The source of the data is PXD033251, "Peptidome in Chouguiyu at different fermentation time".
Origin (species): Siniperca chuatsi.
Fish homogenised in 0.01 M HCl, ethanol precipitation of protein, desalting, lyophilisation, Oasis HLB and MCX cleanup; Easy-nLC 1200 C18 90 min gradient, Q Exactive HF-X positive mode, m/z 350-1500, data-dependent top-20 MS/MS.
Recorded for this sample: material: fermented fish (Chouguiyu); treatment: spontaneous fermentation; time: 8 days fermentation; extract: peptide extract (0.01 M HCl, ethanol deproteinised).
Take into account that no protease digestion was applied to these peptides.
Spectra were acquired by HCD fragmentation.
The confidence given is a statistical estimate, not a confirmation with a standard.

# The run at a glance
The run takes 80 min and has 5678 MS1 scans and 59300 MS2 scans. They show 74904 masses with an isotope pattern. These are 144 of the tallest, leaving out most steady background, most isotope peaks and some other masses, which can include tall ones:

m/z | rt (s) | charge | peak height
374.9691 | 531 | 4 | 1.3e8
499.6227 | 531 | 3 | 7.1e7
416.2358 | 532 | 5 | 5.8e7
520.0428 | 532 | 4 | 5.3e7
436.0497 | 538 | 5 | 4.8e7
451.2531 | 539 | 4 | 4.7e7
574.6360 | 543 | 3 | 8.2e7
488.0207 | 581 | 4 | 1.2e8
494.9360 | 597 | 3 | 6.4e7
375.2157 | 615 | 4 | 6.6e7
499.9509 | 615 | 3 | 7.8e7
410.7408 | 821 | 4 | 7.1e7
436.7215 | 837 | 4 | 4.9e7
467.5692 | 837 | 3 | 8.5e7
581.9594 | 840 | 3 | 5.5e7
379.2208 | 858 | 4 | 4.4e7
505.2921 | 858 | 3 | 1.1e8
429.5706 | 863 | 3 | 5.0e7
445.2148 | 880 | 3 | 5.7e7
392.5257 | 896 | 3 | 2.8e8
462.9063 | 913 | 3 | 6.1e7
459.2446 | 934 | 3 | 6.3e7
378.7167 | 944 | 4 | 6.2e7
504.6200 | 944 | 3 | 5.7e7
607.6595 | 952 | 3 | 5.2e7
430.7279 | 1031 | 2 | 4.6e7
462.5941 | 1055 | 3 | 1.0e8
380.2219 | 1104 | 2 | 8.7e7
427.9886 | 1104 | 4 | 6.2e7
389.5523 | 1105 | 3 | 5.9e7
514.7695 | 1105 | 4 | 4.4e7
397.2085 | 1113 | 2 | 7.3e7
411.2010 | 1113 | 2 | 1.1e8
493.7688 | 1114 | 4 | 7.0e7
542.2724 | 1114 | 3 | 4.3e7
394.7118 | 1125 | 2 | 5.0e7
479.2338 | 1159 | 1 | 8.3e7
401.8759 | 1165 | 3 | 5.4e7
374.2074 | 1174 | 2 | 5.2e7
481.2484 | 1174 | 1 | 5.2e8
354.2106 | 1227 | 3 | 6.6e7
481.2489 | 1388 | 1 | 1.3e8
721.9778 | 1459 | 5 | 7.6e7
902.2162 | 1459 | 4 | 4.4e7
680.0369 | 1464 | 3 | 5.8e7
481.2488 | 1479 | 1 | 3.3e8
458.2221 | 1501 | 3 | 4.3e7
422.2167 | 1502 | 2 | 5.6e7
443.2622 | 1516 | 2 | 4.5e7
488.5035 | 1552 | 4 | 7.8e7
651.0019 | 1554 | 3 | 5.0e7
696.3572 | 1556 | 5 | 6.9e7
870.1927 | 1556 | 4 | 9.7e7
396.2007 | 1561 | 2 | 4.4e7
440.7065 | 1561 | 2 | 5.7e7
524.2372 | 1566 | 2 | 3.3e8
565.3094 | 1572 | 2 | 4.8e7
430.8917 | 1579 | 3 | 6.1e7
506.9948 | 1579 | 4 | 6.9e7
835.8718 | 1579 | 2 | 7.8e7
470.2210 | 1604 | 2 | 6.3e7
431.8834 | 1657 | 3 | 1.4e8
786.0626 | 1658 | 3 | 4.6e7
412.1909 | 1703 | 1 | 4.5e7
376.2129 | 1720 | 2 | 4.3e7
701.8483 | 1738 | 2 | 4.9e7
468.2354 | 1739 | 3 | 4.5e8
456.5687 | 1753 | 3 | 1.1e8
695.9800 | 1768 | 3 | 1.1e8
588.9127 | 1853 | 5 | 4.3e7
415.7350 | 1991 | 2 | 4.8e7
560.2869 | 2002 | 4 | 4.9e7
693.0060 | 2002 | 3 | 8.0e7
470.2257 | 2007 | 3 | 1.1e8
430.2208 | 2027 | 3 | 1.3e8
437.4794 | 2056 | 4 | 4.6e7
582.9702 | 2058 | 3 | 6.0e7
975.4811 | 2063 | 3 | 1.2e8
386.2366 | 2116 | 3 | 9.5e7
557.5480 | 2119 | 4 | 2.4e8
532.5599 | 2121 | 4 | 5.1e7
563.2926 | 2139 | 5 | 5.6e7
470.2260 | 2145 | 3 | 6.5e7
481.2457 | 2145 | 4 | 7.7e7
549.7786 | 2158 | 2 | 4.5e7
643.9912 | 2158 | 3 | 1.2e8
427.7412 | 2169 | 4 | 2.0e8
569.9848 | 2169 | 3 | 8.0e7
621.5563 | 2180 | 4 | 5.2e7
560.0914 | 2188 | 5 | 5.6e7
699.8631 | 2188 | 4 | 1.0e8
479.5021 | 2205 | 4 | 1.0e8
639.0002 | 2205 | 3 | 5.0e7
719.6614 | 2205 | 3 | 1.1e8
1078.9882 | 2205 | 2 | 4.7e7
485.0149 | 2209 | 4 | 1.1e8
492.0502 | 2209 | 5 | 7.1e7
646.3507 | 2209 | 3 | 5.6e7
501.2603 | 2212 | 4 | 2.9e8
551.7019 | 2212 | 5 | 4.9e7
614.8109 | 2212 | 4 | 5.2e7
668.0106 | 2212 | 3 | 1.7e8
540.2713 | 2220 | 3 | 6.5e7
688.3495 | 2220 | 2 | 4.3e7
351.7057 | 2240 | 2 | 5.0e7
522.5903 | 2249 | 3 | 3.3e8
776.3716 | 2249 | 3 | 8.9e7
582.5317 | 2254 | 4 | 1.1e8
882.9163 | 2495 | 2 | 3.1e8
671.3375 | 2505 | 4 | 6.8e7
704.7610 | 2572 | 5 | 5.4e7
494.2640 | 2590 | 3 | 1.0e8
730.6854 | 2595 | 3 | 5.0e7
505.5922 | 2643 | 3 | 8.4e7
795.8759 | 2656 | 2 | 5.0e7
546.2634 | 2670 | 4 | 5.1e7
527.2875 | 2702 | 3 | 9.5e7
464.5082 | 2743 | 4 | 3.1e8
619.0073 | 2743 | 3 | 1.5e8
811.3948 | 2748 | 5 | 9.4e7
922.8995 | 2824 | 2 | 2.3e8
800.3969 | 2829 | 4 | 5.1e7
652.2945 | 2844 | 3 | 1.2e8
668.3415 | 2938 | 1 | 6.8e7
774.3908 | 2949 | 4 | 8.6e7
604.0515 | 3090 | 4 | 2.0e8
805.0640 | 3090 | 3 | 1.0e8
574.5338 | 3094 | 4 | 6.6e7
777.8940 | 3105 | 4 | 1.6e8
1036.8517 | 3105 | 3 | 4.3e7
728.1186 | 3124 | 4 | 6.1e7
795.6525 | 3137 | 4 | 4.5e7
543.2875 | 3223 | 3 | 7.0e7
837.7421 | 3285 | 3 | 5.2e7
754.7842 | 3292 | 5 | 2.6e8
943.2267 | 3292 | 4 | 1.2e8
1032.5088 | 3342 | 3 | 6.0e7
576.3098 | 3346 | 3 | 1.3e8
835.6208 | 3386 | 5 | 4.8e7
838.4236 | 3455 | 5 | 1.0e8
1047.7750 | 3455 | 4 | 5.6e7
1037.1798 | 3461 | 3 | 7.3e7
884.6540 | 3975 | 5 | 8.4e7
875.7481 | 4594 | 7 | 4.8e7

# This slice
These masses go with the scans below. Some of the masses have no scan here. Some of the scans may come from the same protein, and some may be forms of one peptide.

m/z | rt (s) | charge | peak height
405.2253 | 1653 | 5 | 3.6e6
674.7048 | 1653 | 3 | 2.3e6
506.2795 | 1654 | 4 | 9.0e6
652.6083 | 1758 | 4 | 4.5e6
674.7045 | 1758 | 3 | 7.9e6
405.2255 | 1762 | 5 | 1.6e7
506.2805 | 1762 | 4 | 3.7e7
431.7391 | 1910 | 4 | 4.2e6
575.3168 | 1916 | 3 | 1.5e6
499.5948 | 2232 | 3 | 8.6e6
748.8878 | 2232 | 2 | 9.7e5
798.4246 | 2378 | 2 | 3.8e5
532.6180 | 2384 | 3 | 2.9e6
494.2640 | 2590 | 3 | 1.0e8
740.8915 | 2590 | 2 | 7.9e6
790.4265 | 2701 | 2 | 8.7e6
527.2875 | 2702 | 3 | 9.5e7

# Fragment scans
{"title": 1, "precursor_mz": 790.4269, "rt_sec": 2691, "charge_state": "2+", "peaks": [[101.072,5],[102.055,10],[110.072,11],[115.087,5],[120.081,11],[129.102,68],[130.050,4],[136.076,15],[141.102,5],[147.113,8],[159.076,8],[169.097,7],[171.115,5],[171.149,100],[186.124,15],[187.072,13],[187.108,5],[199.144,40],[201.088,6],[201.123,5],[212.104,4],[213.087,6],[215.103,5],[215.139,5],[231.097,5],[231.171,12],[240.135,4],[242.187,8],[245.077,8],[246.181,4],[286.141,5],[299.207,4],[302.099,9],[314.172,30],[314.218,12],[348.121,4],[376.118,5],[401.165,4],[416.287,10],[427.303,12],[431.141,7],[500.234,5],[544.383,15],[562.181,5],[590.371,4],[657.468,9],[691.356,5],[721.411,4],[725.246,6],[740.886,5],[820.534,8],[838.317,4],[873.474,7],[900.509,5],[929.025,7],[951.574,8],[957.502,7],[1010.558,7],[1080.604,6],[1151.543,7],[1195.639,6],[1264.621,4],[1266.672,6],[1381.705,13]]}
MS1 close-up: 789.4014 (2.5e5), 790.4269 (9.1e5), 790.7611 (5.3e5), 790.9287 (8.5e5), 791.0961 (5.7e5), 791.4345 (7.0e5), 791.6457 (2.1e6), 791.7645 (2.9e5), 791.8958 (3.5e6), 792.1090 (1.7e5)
Assigned peaks:
- 231.17: y2 +LV
- 416.29: y4 +GK
- 544.38: y5 +K
- 657.47: y6 +L
- 820.53: y7 +Y
- 951.57: y8 +M
- 1080.60: y9 +E
- 1195.64: y10 +D
- 1266.67: y11 +A
- 1381.71: y12 +D
- 691.36: y12^2+
- 740.89: y13^2+ +V
- 199.14: b2 +VV
- 314.17: b3 +D
- 500.23: b5 +AD
- 171.15: a2
- 159.08: int(DA-28)
- 186.12: int(KG)
- 187.07: int(DA)
- 187.11: int(VD-28)
- 215.10: int(VD)
- 242.19: int(LK)
- 245.08: int(DE)
- 286.14: int(VDA)
- 299.21: int(LKG)
- 302.10: int(DAD)
- 314.22: int(KGK)
- 376.12: int(DEM)
- 401.17: int(VDAD)
- 427.30: int(LKGK)
- 431.14: int(DADE)
- 102.06: imm E
- 136.08: imm Y
Call: VVDADEMYLKGKLV, 99%

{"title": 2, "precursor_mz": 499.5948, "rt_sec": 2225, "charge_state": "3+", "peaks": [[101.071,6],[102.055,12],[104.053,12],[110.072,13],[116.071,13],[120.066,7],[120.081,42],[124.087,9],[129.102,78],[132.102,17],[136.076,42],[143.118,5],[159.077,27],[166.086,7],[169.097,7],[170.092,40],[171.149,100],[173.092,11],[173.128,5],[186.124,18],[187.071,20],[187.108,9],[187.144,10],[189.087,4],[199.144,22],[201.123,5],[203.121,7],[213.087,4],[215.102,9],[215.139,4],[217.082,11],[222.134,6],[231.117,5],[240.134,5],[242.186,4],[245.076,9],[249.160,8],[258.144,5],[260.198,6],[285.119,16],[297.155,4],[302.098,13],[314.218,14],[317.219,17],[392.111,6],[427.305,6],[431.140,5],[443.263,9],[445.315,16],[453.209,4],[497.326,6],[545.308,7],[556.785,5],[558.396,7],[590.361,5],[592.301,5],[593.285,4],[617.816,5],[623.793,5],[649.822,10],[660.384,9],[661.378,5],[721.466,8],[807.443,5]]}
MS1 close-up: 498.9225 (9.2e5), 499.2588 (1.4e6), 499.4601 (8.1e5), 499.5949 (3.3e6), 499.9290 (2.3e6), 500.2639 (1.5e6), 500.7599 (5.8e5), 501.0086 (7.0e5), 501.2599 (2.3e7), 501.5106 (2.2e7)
Assigned peaks:
- 132.10: y1 +L
- 260.20: y2 +K
- 317.22: y3 +G
- 445.32: y4 +K
- 558.40: y5 +L
- 721.47: y6 +Y
- 556.79: y9^2+ +DEM(ox)
- 592.30: y10^2+ +A
- 649.82: y11^2+ +D
- 199.14: b2 +VV
- 242.19: y2-18
- 427.31: y4-18
- 617.82: y11-64^2+
- 171.15: a2
- 302.10: int(DAD)
- 314.22: int(KGK)
- 392.11: int(DEM(ox))
- 431.14: int(DADE)
- 102.06: imm E
- 104.05: imm M
- 136.08: imm Y
Call: VVDADEM(ox)YLKGKL, 99%

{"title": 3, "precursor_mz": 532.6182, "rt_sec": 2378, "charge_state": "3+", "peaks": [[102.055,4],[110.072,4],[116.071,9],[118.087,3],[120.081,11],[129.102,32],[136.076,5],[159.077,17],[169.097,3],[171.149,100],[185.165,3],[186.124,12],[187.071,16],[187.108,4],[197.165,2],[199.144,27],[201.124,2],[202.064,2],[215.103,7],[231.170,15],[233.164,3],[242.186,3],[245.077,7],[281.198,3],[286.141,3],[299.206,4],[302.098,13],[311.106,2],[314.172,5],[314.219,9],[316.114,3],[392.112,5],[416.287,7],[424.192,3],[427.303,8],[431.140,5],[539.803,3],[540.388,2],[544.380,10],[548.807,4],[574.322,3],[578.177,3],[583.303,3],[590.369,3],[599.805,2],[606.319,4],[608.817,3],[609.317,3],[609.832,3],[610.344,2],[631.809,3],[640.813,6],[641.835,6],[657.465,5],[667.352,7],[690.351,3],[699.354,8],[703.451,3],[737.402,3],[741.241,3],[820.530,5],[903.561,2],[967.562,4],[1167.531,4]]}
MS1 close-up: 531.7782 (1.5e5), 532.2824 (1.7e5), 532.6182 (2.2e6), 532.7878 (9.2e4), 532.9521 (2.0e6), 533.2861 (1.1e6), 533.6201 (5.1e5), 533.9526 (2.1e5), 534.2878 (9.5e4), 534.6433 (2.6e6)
Compared with scan 1, this peptide measures about 15.99 Da heavier. Shared peaks include scan 1's b2, b3, y2, y4, y5, y6 and y7. Moved by the same mass, divided by the ion's charge: scan 1's y8 to 967.56, y12^2+ to 699.35.
Assigned peaks:
- 118.09: y1 +V
- 231.17: y2 +L
- 416.29: y4 +GK
- 544.38: y5 +K
- 657.47: y6 +L
- 820.53: y7 +Y
- 967.56: y8 +M(ox)
- 548.81: y9^2+ +E
- 606.32: y10^2+ +D
- 641.84: y11^2+ +A
- 699.35: y12^2+ +D
- 199.14: b2 +VV
- 314.17: b3 +D
- 903.56: y8-64
- 539.80: y9-18^2+
- 574.32: y10-64^2+
- 667.35: y12-64^2+
- 690.35: y12-18^2+
- 171.15: a2
- 159.08: int(DA-28)
- 186.12: int(KG)
- 187.07: int(DA)
- 187.11: int(VD-28)
- 215.10: int(VD)
- 242.19: int(LK)
- 245.08: int(DE)
- 286.14: int(VDA)
- 299.21: int(LKG)
- 302.10: int(DAD)
- 311.11: int(M(ox)Y)
- 314.22: int(KGK)
- 316.11: int(ADE)
- 392.11: int(DEM(ox))
- 424.19: int(M(ox)YL)
- 427.30: int(LKGK)
- 431.14: int(DADE)
- 102.06: imm E
- 136.08: imm Y
Call: VVDADEM(ox)YLKGKLV, 99%

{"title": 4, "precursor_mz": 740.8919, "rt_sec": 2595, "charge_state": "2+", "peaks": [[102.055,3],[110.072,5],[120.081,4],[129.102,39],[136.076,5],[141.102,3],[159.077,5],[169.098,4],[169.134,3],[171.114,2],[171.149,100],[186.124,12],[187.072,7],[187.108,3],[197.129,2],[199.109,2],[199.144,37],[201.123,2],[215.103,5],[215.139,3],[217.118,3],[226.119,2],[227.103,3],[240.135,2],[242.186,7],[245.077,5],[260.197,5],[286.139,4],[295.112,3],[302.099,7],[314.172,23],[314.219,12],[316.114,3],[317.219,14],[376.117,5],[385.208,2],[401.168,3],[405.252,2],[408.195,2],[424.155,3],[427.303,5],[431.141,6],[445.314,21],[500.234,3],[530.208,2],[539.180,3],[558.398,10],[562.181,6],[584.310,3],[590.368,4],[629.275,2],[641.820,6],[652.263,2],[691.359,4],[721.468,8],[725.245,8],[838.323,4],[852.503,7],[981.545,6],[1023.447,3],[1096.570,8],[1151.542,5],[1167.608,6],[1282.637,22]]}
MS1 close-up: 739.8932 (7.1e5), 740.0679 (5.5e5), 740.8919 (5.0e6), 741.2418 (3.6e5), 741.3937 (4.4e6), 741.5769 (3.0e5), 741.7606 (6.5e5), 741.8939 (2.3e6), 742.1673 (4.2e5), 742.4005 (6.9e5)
Against scan 2, this peptide measures about 15.99 Da lighter. Recurring here: that scan's b2, y2, y3, y4, y5 and y6. Moved by the same mass, divided by the ion's charge: that scan's y10^2+ to 584.31, y11^2+ to 641.82.
Assigned peaks:
- 260.20: y2 +KL
- 317.22: y3 +G
- 445.31: y4 +K
- 558.40: y5 +L
- 721.47: y6 +Y
- 852.50: y7 +M
- 981.55: y8 +E
- 1096.57: y9 +D
- 1167.61: y10 +A
- 584.31: y10^2+
- 1282.64: y11 +D
- 641.82: y11^2+
- 691.36: y12^2+ +V
- 199.14: b2 +VV
- 314.17: b3 +D
- 385.21: b4 +A
- 500.23: b5 +D
- 629.28: b6 +E
- 242.19: y2-18
- 427.30: y4-18
- 171.15: a2
- 159.08: int(DA-28)
- 186.12: int(KG)
- 187.07: int(DA)
- 187.11: int(VD-28)
- 215.10: int(VD)
- 245.08: int(DE)
- 286.14: int(VDA)
- 295.11: int(MY)
- 302.10: int(DAD)
- 314.22: int(KGK)
- 316.11: int(ADE)
- 376.12: int(DEM)
- 401.17: int(VDAD)
- 405.25: int(YLK)
- 408.20: int(MYL)
- 424.16: int(EMY)
- 431.14: int(DADE)
- 539.18: int(DEMY)
- 102.06: imm E
- 136.08: imm Y
Call: VVDADEMYLKGKL, 99%

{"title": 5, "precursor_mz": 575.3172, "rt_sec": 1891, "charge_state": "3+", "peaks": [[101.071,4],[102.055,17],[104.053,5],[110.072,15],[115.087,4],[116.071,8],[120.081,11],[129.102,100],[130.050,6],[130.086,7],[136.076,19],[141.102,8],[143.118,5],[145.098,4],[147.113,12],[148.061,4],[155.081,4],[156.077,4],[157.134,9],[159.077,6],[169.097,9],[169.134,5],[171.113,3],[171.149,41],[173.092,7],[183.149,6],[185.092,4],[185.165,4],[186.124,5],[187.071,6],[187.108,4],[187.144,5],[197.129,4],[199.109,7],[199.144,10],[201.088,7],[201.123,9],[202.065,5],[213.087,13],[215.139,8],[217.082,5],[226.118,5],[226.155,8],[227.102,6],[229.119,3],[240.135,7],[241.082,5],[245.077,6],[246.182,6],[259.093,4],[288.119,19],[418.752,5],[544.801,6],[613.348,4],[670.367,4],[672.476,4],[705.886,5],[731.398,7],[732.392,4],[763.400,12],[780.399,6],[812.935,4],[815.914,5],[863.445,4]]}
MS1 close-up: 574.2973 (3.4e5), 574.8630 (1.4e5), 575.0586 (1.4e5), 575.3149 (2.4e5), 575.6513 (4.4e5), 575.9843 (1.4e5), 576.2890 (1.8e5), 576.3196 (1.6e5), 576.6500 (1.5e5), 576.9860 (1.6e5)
Relative to scan 3, the neutral mass is about 128.10 Da heavier. The peaks in common include that scan's b2. Moved by the same mass, divided by the ion's charge: that scan's y1 to 246.18 (y2 here), y5 to 672.48 (y6 here), y10^2+ to 670.37 (y11^2+ here), y11^2+ to 705.89 (y12^2+ here), y12^2+ to 763.40 (y13^2+ here).
Assigned peaks:
- 147.11: y1 +K
- 246.18: y2 +V
- 672.48: y6
- 670.37: y11^2+
- 705.89: y12^2+ +A
- 763.40: y13^2+ +D
- 812.94: y14^2+ +V
- 199.14: b2 +VV
- 129.10: y1-18
- 130.09: y1-17
- 731.40: y13-64^2+
- 171.15: a2
- 102.06: imm E
- 104.05: imm M
- 136.08: imm Y
Call: VVDADEM(ox)YLKGKLVK, 99%

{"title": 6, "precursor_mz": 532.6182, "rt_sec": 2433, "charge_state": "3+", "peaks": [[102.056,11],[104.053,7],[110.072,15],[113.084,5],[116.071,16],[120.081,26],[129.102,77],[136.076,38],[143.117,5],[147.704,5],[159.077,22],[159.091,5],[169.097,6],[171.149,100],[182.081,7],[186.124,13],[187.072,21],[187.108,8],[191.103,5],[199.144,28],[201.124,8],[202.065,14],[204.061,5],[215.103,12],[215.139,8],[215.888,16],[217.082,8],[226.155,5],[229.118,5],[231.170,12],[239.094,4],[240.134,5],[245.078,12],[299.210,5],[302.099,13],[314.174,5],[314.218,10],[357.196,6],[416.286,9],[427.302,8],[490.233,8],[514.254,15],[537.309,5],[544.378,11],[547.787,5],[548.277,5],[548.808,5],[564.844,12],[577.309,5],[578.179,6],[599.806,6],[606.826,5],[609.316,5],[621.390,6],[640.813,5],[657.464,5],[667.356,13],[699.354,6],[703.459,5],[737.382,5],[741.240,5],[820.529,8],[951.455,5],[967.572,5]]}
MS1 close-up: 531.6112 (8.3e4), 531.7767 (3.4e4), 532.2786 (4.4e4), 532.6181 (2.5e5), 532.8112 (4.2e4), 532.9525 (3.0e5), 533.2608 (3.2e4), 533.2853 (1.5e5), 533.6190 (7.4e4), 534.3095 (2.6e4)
Same precursor as scan 3. The peaks in common include scan 3's y2, y4, y5, y6, y7, y8, y9^2+ and y12^2+.
Assigned peaks:
- 231.17: y2 +LV
- 416.29: y4 +GK
- 544.38: y5 +K
- 657.46: y6 +L
- 820.53: y7 +Y
- 967.57: y8 +M(ox)
- 548.81: y9^2+ +E
- 699.35: y12^2+ +DAD
- 199.14: b2 +VV
- 314.17: b3 +D
- 667.36: y12-64^2+
- 171.15: a2
- 299.21: int(LKG)
- 302.10: int(DAD)
- 314.22: int(KGK)
- 427.30: int(LKGK)
- 102.06: imm E
- 104.05: imm M
- 136.08: imm Y
Call: VVDADEM(ox)YLKGKLV, 99%

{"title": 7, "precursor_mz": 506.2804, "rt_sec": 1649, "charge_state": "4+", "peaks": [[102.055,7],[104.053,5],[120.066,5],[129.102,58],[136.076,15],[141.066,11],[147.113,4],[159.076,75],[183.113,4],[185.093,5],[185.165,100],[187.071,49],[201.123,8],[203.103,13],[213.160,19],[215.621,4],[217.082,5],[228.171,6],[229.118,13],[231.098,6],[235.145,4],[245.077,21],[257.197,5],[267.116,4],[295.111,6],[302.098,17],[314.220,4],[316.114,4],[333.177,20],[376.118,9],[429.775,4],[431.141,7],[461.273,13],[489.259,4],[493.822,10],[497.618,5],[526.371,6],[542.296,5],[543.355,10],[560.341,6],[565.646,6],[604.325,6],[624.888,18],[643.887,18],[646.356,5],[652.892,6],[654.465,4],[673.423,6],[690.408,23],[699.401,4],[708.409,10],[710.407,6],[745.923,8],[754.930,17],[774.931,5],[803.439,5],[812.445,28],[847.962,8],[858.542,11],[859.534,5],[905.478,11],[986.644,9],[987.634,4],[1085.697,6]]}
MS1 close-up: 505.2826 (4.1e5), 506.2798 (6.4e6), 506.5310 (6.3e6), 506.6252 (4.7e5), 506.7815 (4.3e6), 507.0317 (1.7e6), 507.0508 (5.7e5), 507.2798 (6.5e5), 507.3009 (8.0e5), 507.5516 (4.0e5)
Relative to scan 1, this peptide measures about 442.25 Da heavier. Moved by the same mass: that scan's y2 to 673.42 (y6 here), y4 to 858.54 (y8 here), y5 to 986.64 (y9 here).
Assigned peaks:
- 333.18: y3 +KEG
- 461.27: y4 +K
- 560.34: y5 +V
- 673.42: y6 +L
- 858.54: y8 +GK
- 429.78: y8^2+
- 986.64: y9 +K
- 493.82: y9^2+
- 187.07: y2-18
- 102.06: imm E
- 104.05: imm M
- 136.08: imm Y
Call: VVDADEMYLKGKLVKKEG, 90%

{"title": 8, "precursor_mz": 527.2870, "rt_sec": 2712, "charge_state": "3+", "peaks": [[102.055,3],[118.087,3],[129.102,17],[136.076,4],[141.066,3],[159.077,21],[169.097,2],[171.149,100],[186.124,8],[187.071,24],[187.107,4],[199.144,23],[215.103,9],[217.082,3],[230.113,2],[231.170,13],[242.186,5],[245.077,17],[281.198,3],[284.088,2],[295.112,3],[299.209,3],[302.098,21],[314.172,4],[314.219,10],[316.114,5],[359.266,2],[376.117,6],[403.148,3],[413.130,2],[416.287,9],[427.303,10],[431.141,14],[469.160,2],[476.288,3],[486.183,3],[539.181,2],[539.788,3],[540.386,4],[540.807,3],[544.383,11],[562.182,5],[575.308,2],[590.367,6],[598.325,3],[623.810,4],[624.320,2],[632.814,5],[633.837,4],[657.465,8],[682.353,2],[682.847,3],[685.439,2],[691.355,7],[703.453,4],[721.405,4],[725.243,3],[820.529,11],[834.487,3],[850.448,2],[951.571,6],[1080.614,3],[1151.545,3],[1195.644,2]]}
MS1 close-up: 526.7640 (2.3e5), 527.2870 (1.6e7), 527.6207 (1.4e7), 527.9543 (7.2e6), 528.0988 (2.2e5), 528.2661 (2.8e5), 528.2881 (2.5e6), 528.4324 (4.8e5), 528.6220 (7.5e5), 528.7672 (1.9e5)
The same neutral mass as scan 1, in a different charge state and at about the same time. Recurring here: that scan's y4, y5, y6, y7, y8, y9, y10 and y12^2+.
Assigned peaks:
- 118.09: y1 +V
- 231.17: y2 +L
- 359.27: y3 +K
- 416.29: y4 +G
- 544.38: y5 +K
- 657.47: y6 +L
- 820.53: y7 +Y
- 951.57: y8 +M
- 476.29: y8^2+
- 1080.61: y9 +E
- 540.81: y9^2+
- 1195.64: y10 +D
- 598.33: y10^2+
- 633.84: y11^2+ +A
- 691.36: y12^2+ +D
- 199.14: b2 +VV
- 314.17: b3 +D
- 682.35: y12-18^2+
- 682.85: y12-17^2+
- 171.15: a2
- 159.08: int(DA-28)
- 186.12: int(KG)
- 187.07: int(DA)
- 187.11: int(VD-28)
- 215.10: int(VD)
- 217.08: int(DE-28)
- 242.19: int(LK)
- 245.08: int(DE)
- 295.11: int(MY)
- 299.21: int(LKG)
- 302.10: int(DAD)
- 314.22: int(KGK)
- 316.11: int(ADE)
- 376.12: int(DEM)
- 427.30: int(LKGK)
- 431.14: int(DADE)
- 539.18: int(DEMY)
- 102.06: imm E
- 136.08: imm Y
Call: VVDADEMYLKGKLV, 99%

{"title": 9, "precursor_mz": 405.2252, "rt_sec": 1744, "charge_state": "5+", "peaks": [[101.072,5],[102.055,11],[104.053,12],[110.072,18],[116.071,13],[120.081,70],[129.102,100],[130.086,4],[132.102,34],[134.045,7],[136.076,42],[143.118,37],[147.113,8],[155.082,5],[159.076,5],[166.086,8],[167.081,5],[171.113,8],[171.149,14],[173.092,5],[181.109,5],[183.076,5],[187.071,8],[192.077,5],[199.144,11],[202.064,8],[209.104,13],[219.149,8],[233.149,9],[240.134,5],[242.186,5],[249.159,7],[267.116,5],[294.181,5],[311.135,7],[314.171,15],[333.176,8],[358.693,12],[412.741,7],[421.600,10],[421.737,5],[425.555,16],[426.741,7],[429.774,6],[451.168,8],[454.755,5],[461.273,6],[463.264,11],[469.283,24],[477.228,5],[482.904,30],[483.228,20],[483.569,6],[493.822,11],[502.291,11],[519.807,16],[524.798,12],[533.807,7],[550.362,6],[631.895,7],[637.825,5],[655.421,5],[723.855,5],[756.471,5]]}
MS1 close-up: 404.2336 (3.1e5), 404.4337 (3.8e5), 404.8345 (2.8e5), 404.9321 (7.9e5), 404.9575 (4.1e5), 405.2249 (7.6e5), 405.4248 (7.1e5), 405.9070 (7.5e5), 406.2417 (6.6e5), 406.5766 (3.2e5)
Same neutral mass as scan 7, at another charge, but 2 min later. Recurring here: scan 7's y3, y4, y8^2+ and y9^2+.
Assigned peaks:
- 333.18: y3 +KEG
- 461.27: y4 +K
- 429.77: y8^2+
- 493.82: y9^2+ +K
- 550.36: y10^2+ +L
- 631.90: y11^2+ +Y
- 421.60: y11^3+
- 199.14: b2 +VV
- 314.17: b3 +D
- 187.07: y2-18
- 655.42: y6-18
- 171.15: a2
- 102.06: imm E
- 104.05: imm M
- 136.08: imm Y
Call: VVDADEMYLKGKLVKKEG, 90%

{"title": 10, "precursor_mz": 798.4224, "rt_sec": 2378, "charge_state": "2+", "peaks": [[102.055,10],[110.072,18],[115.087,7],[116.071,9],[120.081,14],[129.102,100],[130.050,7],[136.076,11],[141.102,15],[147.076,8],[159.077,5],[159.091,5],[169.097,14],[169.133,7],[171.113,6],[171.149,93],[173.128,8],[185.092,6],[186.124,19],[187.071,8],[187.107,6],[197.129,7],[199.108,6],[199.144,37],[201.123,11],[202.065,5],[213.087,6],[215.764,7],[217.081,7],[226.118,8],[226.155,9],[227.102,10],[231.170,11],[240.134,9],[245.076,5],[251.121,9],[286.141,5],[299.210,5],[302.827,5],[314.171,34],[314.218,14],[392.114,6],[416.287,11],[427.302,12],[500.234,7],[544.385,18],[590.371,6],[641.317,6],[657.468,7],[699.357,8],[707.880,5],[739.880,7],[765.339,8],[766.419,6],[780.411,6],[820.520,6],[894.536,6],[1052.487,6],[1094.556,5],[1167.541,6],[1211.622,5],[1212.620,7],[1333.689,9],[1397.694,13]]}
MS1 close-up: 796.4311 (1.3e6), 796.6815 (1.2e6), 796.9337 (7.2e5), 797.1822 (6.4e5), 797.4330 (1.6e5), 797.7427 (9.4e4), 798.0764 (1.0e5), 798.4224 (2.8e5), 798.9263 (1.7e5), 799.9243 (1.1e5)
The same neutral mass as scan 3, at another charge and at about the same time. The peaks in common include that scan's b2, b3, y2, y4, y5, y6, y7 and y12^2+.
Assigned peaks:
- 231.17: y2 +LV
- 416.29: y4 +GK
- 544.39: y5 +K
- 657.47: y6 +L
- 820.52: y7 +Y
- 1211.62: y10 +DEM(ox)
- 1397.69: y12 +DA
- 699.36: y12^2+
- 199.14: b2 +VV
- 314.17: b3 +D
- 500.23: b5 +AD
- 739.88: b13^2+
- 171.15: a2
- 766.42: precursor-64^2+
- 286.14: int(VDA)
- 299.21: int(LKG)
- 314.22: int(KGK)
- 392.11: int(DEM(ox))
- 427.30: int(LKGK)
- 102.06: imm E
- 136.08: imm Y
- 1212.62: y10 M+1
Call: VVDADEM(ox)YLKGKLV, 99%

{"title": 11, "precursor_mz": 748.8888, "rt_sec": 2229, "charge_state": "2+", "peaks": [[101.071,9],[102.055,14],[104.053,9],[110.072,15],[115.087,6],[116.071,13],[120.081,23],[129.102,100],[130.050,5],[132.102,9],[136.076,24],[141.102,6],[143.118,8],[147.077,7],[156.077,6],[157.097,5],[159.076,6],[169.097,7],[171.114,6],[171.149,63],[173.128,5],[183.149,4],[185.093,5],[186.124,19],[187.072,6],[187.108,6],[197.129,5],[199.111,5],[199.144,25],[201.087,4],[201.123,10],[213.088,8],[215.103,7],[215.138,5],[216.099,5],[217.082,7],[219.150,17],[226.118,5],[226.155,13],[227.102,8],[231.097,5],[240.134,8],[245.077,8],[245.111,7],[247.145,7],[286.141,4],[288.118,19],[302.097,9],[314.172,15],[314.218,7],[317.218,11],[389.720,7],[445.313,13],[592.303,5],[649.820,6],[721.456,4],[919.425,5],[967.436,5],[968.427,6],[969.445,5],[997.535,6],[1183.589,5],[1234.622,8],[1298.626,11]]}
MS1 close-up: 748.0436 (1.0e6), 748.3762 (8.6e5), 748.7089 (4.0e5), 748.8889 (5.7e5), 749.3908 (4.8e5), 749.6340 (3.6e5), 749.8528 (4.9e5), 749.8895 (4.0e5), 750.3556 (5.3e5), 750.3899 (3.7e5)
Same neutral mass as scan 2, at another charge and at about the same time. Recurring here: that scan's b2, y1, y3, y4, y6, y10^2+ and y11^2+.
Assigned peaks:
- 132.10: y1 +L
- 317.22: y3 +GK
- 445.31: y4 +K
- 721.46: y6 +YL
- 997.54: y8 +EM(ox)
- 1183.59: y10 +AD
- 592.30: y10^2+
- 1298.63: y11 +D
- 649.82: y11^2+
- 199.14: b2 +VV
- 314.17: b3 +D
- 1234.62: y11-64
- 171.15: a2
- 286.14: int(VDA)
- 302.10: int(DAD)
- 314.22: int(KGK)
- 102.06: imm E
- 104.05: imm M
- 136.08: imm Y
Call: VVDADEM(ox)YLKGKL, 99%

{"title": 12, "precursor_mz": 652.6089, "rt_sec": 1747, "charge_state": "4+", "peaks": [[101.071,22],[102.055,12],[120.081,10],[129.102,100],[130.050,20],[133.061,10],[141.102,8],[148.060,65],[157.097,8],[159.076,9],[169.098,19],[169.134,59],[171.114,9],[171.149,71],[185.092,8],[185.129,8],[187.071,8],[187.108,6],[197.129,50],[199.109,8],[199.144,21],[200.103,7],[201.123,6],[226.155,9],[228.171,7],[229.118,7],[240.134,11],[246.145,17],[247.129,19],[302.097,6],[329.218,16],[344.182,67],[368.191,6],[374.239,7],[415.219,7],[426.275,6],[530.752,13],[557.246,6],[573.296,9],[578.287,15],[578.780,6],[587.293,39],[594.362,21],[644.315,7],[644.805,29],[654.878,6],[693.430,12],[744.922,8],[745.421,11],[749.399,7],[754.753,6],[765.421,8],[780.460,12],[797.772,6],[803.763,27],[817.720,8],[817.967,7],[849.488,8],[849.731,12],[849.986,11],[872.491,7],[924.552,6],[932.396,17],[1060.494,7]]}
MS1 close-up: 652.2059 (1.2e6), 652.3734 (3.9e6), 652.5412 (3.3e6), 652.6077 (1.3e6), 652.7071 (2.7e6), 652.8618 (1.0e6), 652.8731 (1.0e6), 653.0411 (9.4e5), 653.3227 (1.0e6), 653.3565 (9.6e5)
Assigned peaks:
- 148.06: y1 +E
- 247.13: y2 +V
- 924.55: y17^2+
- 765.42: y21^3+
- 803.76: y22^3+ +D
- 199.14: b2 +VV
- 130.05: y1-18
- 229.12: y2-18
- 171.15: a2
- 302.10: int(DAD)
- 102.06: imm E
Call: VVDADEMYLKGKLVKKEGGKATVE, 60%

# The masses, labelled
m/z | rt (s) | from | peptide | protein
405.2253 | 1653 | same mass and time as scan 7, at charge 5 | VVDADEMYLKGKLVKKEG | Fast skeletal muscle myosin heavy chain isoform 3 (G0YU50)
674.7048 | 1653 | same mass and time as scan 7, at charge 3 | VVDADEMYLKGKLVKKEG | Fast skeletal muscle myosin heavy chain isoform 3 (G0YU50)
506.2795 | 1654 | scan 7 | VVDADEMYLKGKLVKKEG | Fast skeletal muscle myosin heavy chain isoform 3 (G0YU50)
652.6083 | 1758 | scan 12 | VVDADEMYLKGKLVKKEGGKATVE (uncertain) | Fast skeletal muscle myosin heavy chain isoform 3 (G0YU50), if the peptide is right
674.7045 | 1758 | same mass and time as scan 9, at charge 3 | VVDADEMYLKGKLVKKEG | Fast skeletal muscle myosin heavy chain isoform 3 (G0YU50)
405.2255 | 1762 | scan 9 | VVDADEMYLKGKLVKKEG | Fast skeletal muscle myosin heavy chain isoform 3 (G0YU50)
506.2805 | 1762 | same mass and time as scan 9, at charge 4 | VVDADEMYLKGKLVKKEG | Fast skeletal muscle myosin heavy chain isoform 3 (G0YU50)
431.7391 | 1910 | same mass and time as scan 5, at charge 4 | VVDADEM(ox)YLKGKLVK | Fast skeletal muscle myosin heavy chain isoform 3 (G0YU50)
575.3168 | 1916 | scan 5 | VVDADEM(ox)YLKGKLVK | Fast skeletal muscle myosin heavy chain isoform 3 (G0YU50)
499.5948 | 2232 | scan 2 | VVDADEM(ox)YLKGKL | Fast skeletal muscle myosin heavy chain isoform 3 (G0YU50)
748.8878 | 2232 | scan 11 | VVDADEM(ox)YLKGKL | Fast skeletal muscle myosin heavy chain isoform 3 (G0YU50)
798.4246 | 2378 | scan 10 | VVDADEM(ox)YLKGKLV | Fast skeletal muscle myosin heavy chain isoform 3 (G0YU50)
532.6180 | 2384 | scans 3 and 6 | VVDADEM(ox)YLKGKLV | Fast skeletal muscle myosin heavy chain isoform 3 (G0YU50)
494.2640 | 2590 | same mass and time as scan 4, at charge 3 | VVDADEMYLKGKL | Fast skeletal muscle myosin heavy chain isoform 3 (G0YU50)
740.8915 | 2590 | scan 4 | VVDADEMYLKGKL | Fast skeletal muscle myosin heavy chain isoform 3 (G0YU50)
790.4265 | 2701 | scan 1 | VVDADEMYLKGKLV | Fast skeletal muscle myosin heavy chain isoform 3 (G0YU50)
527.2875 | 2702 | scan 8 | VVDADEMYLKGKLV | Fast skeletal muscle myosin heavy chain isoform 3 (G0YU50)

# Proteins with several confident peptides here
- Scans 1, 2, 3, 4, 5, 6, 7, 8, 9, 10 and 11: 4 peptides of Fast skeletal muscle myosin heavy chain isoform 3 (G0YU50, Siniperca chuatsi). These scans cover residues 40-57 of its 1937 residues. Scan 12 may belong here too.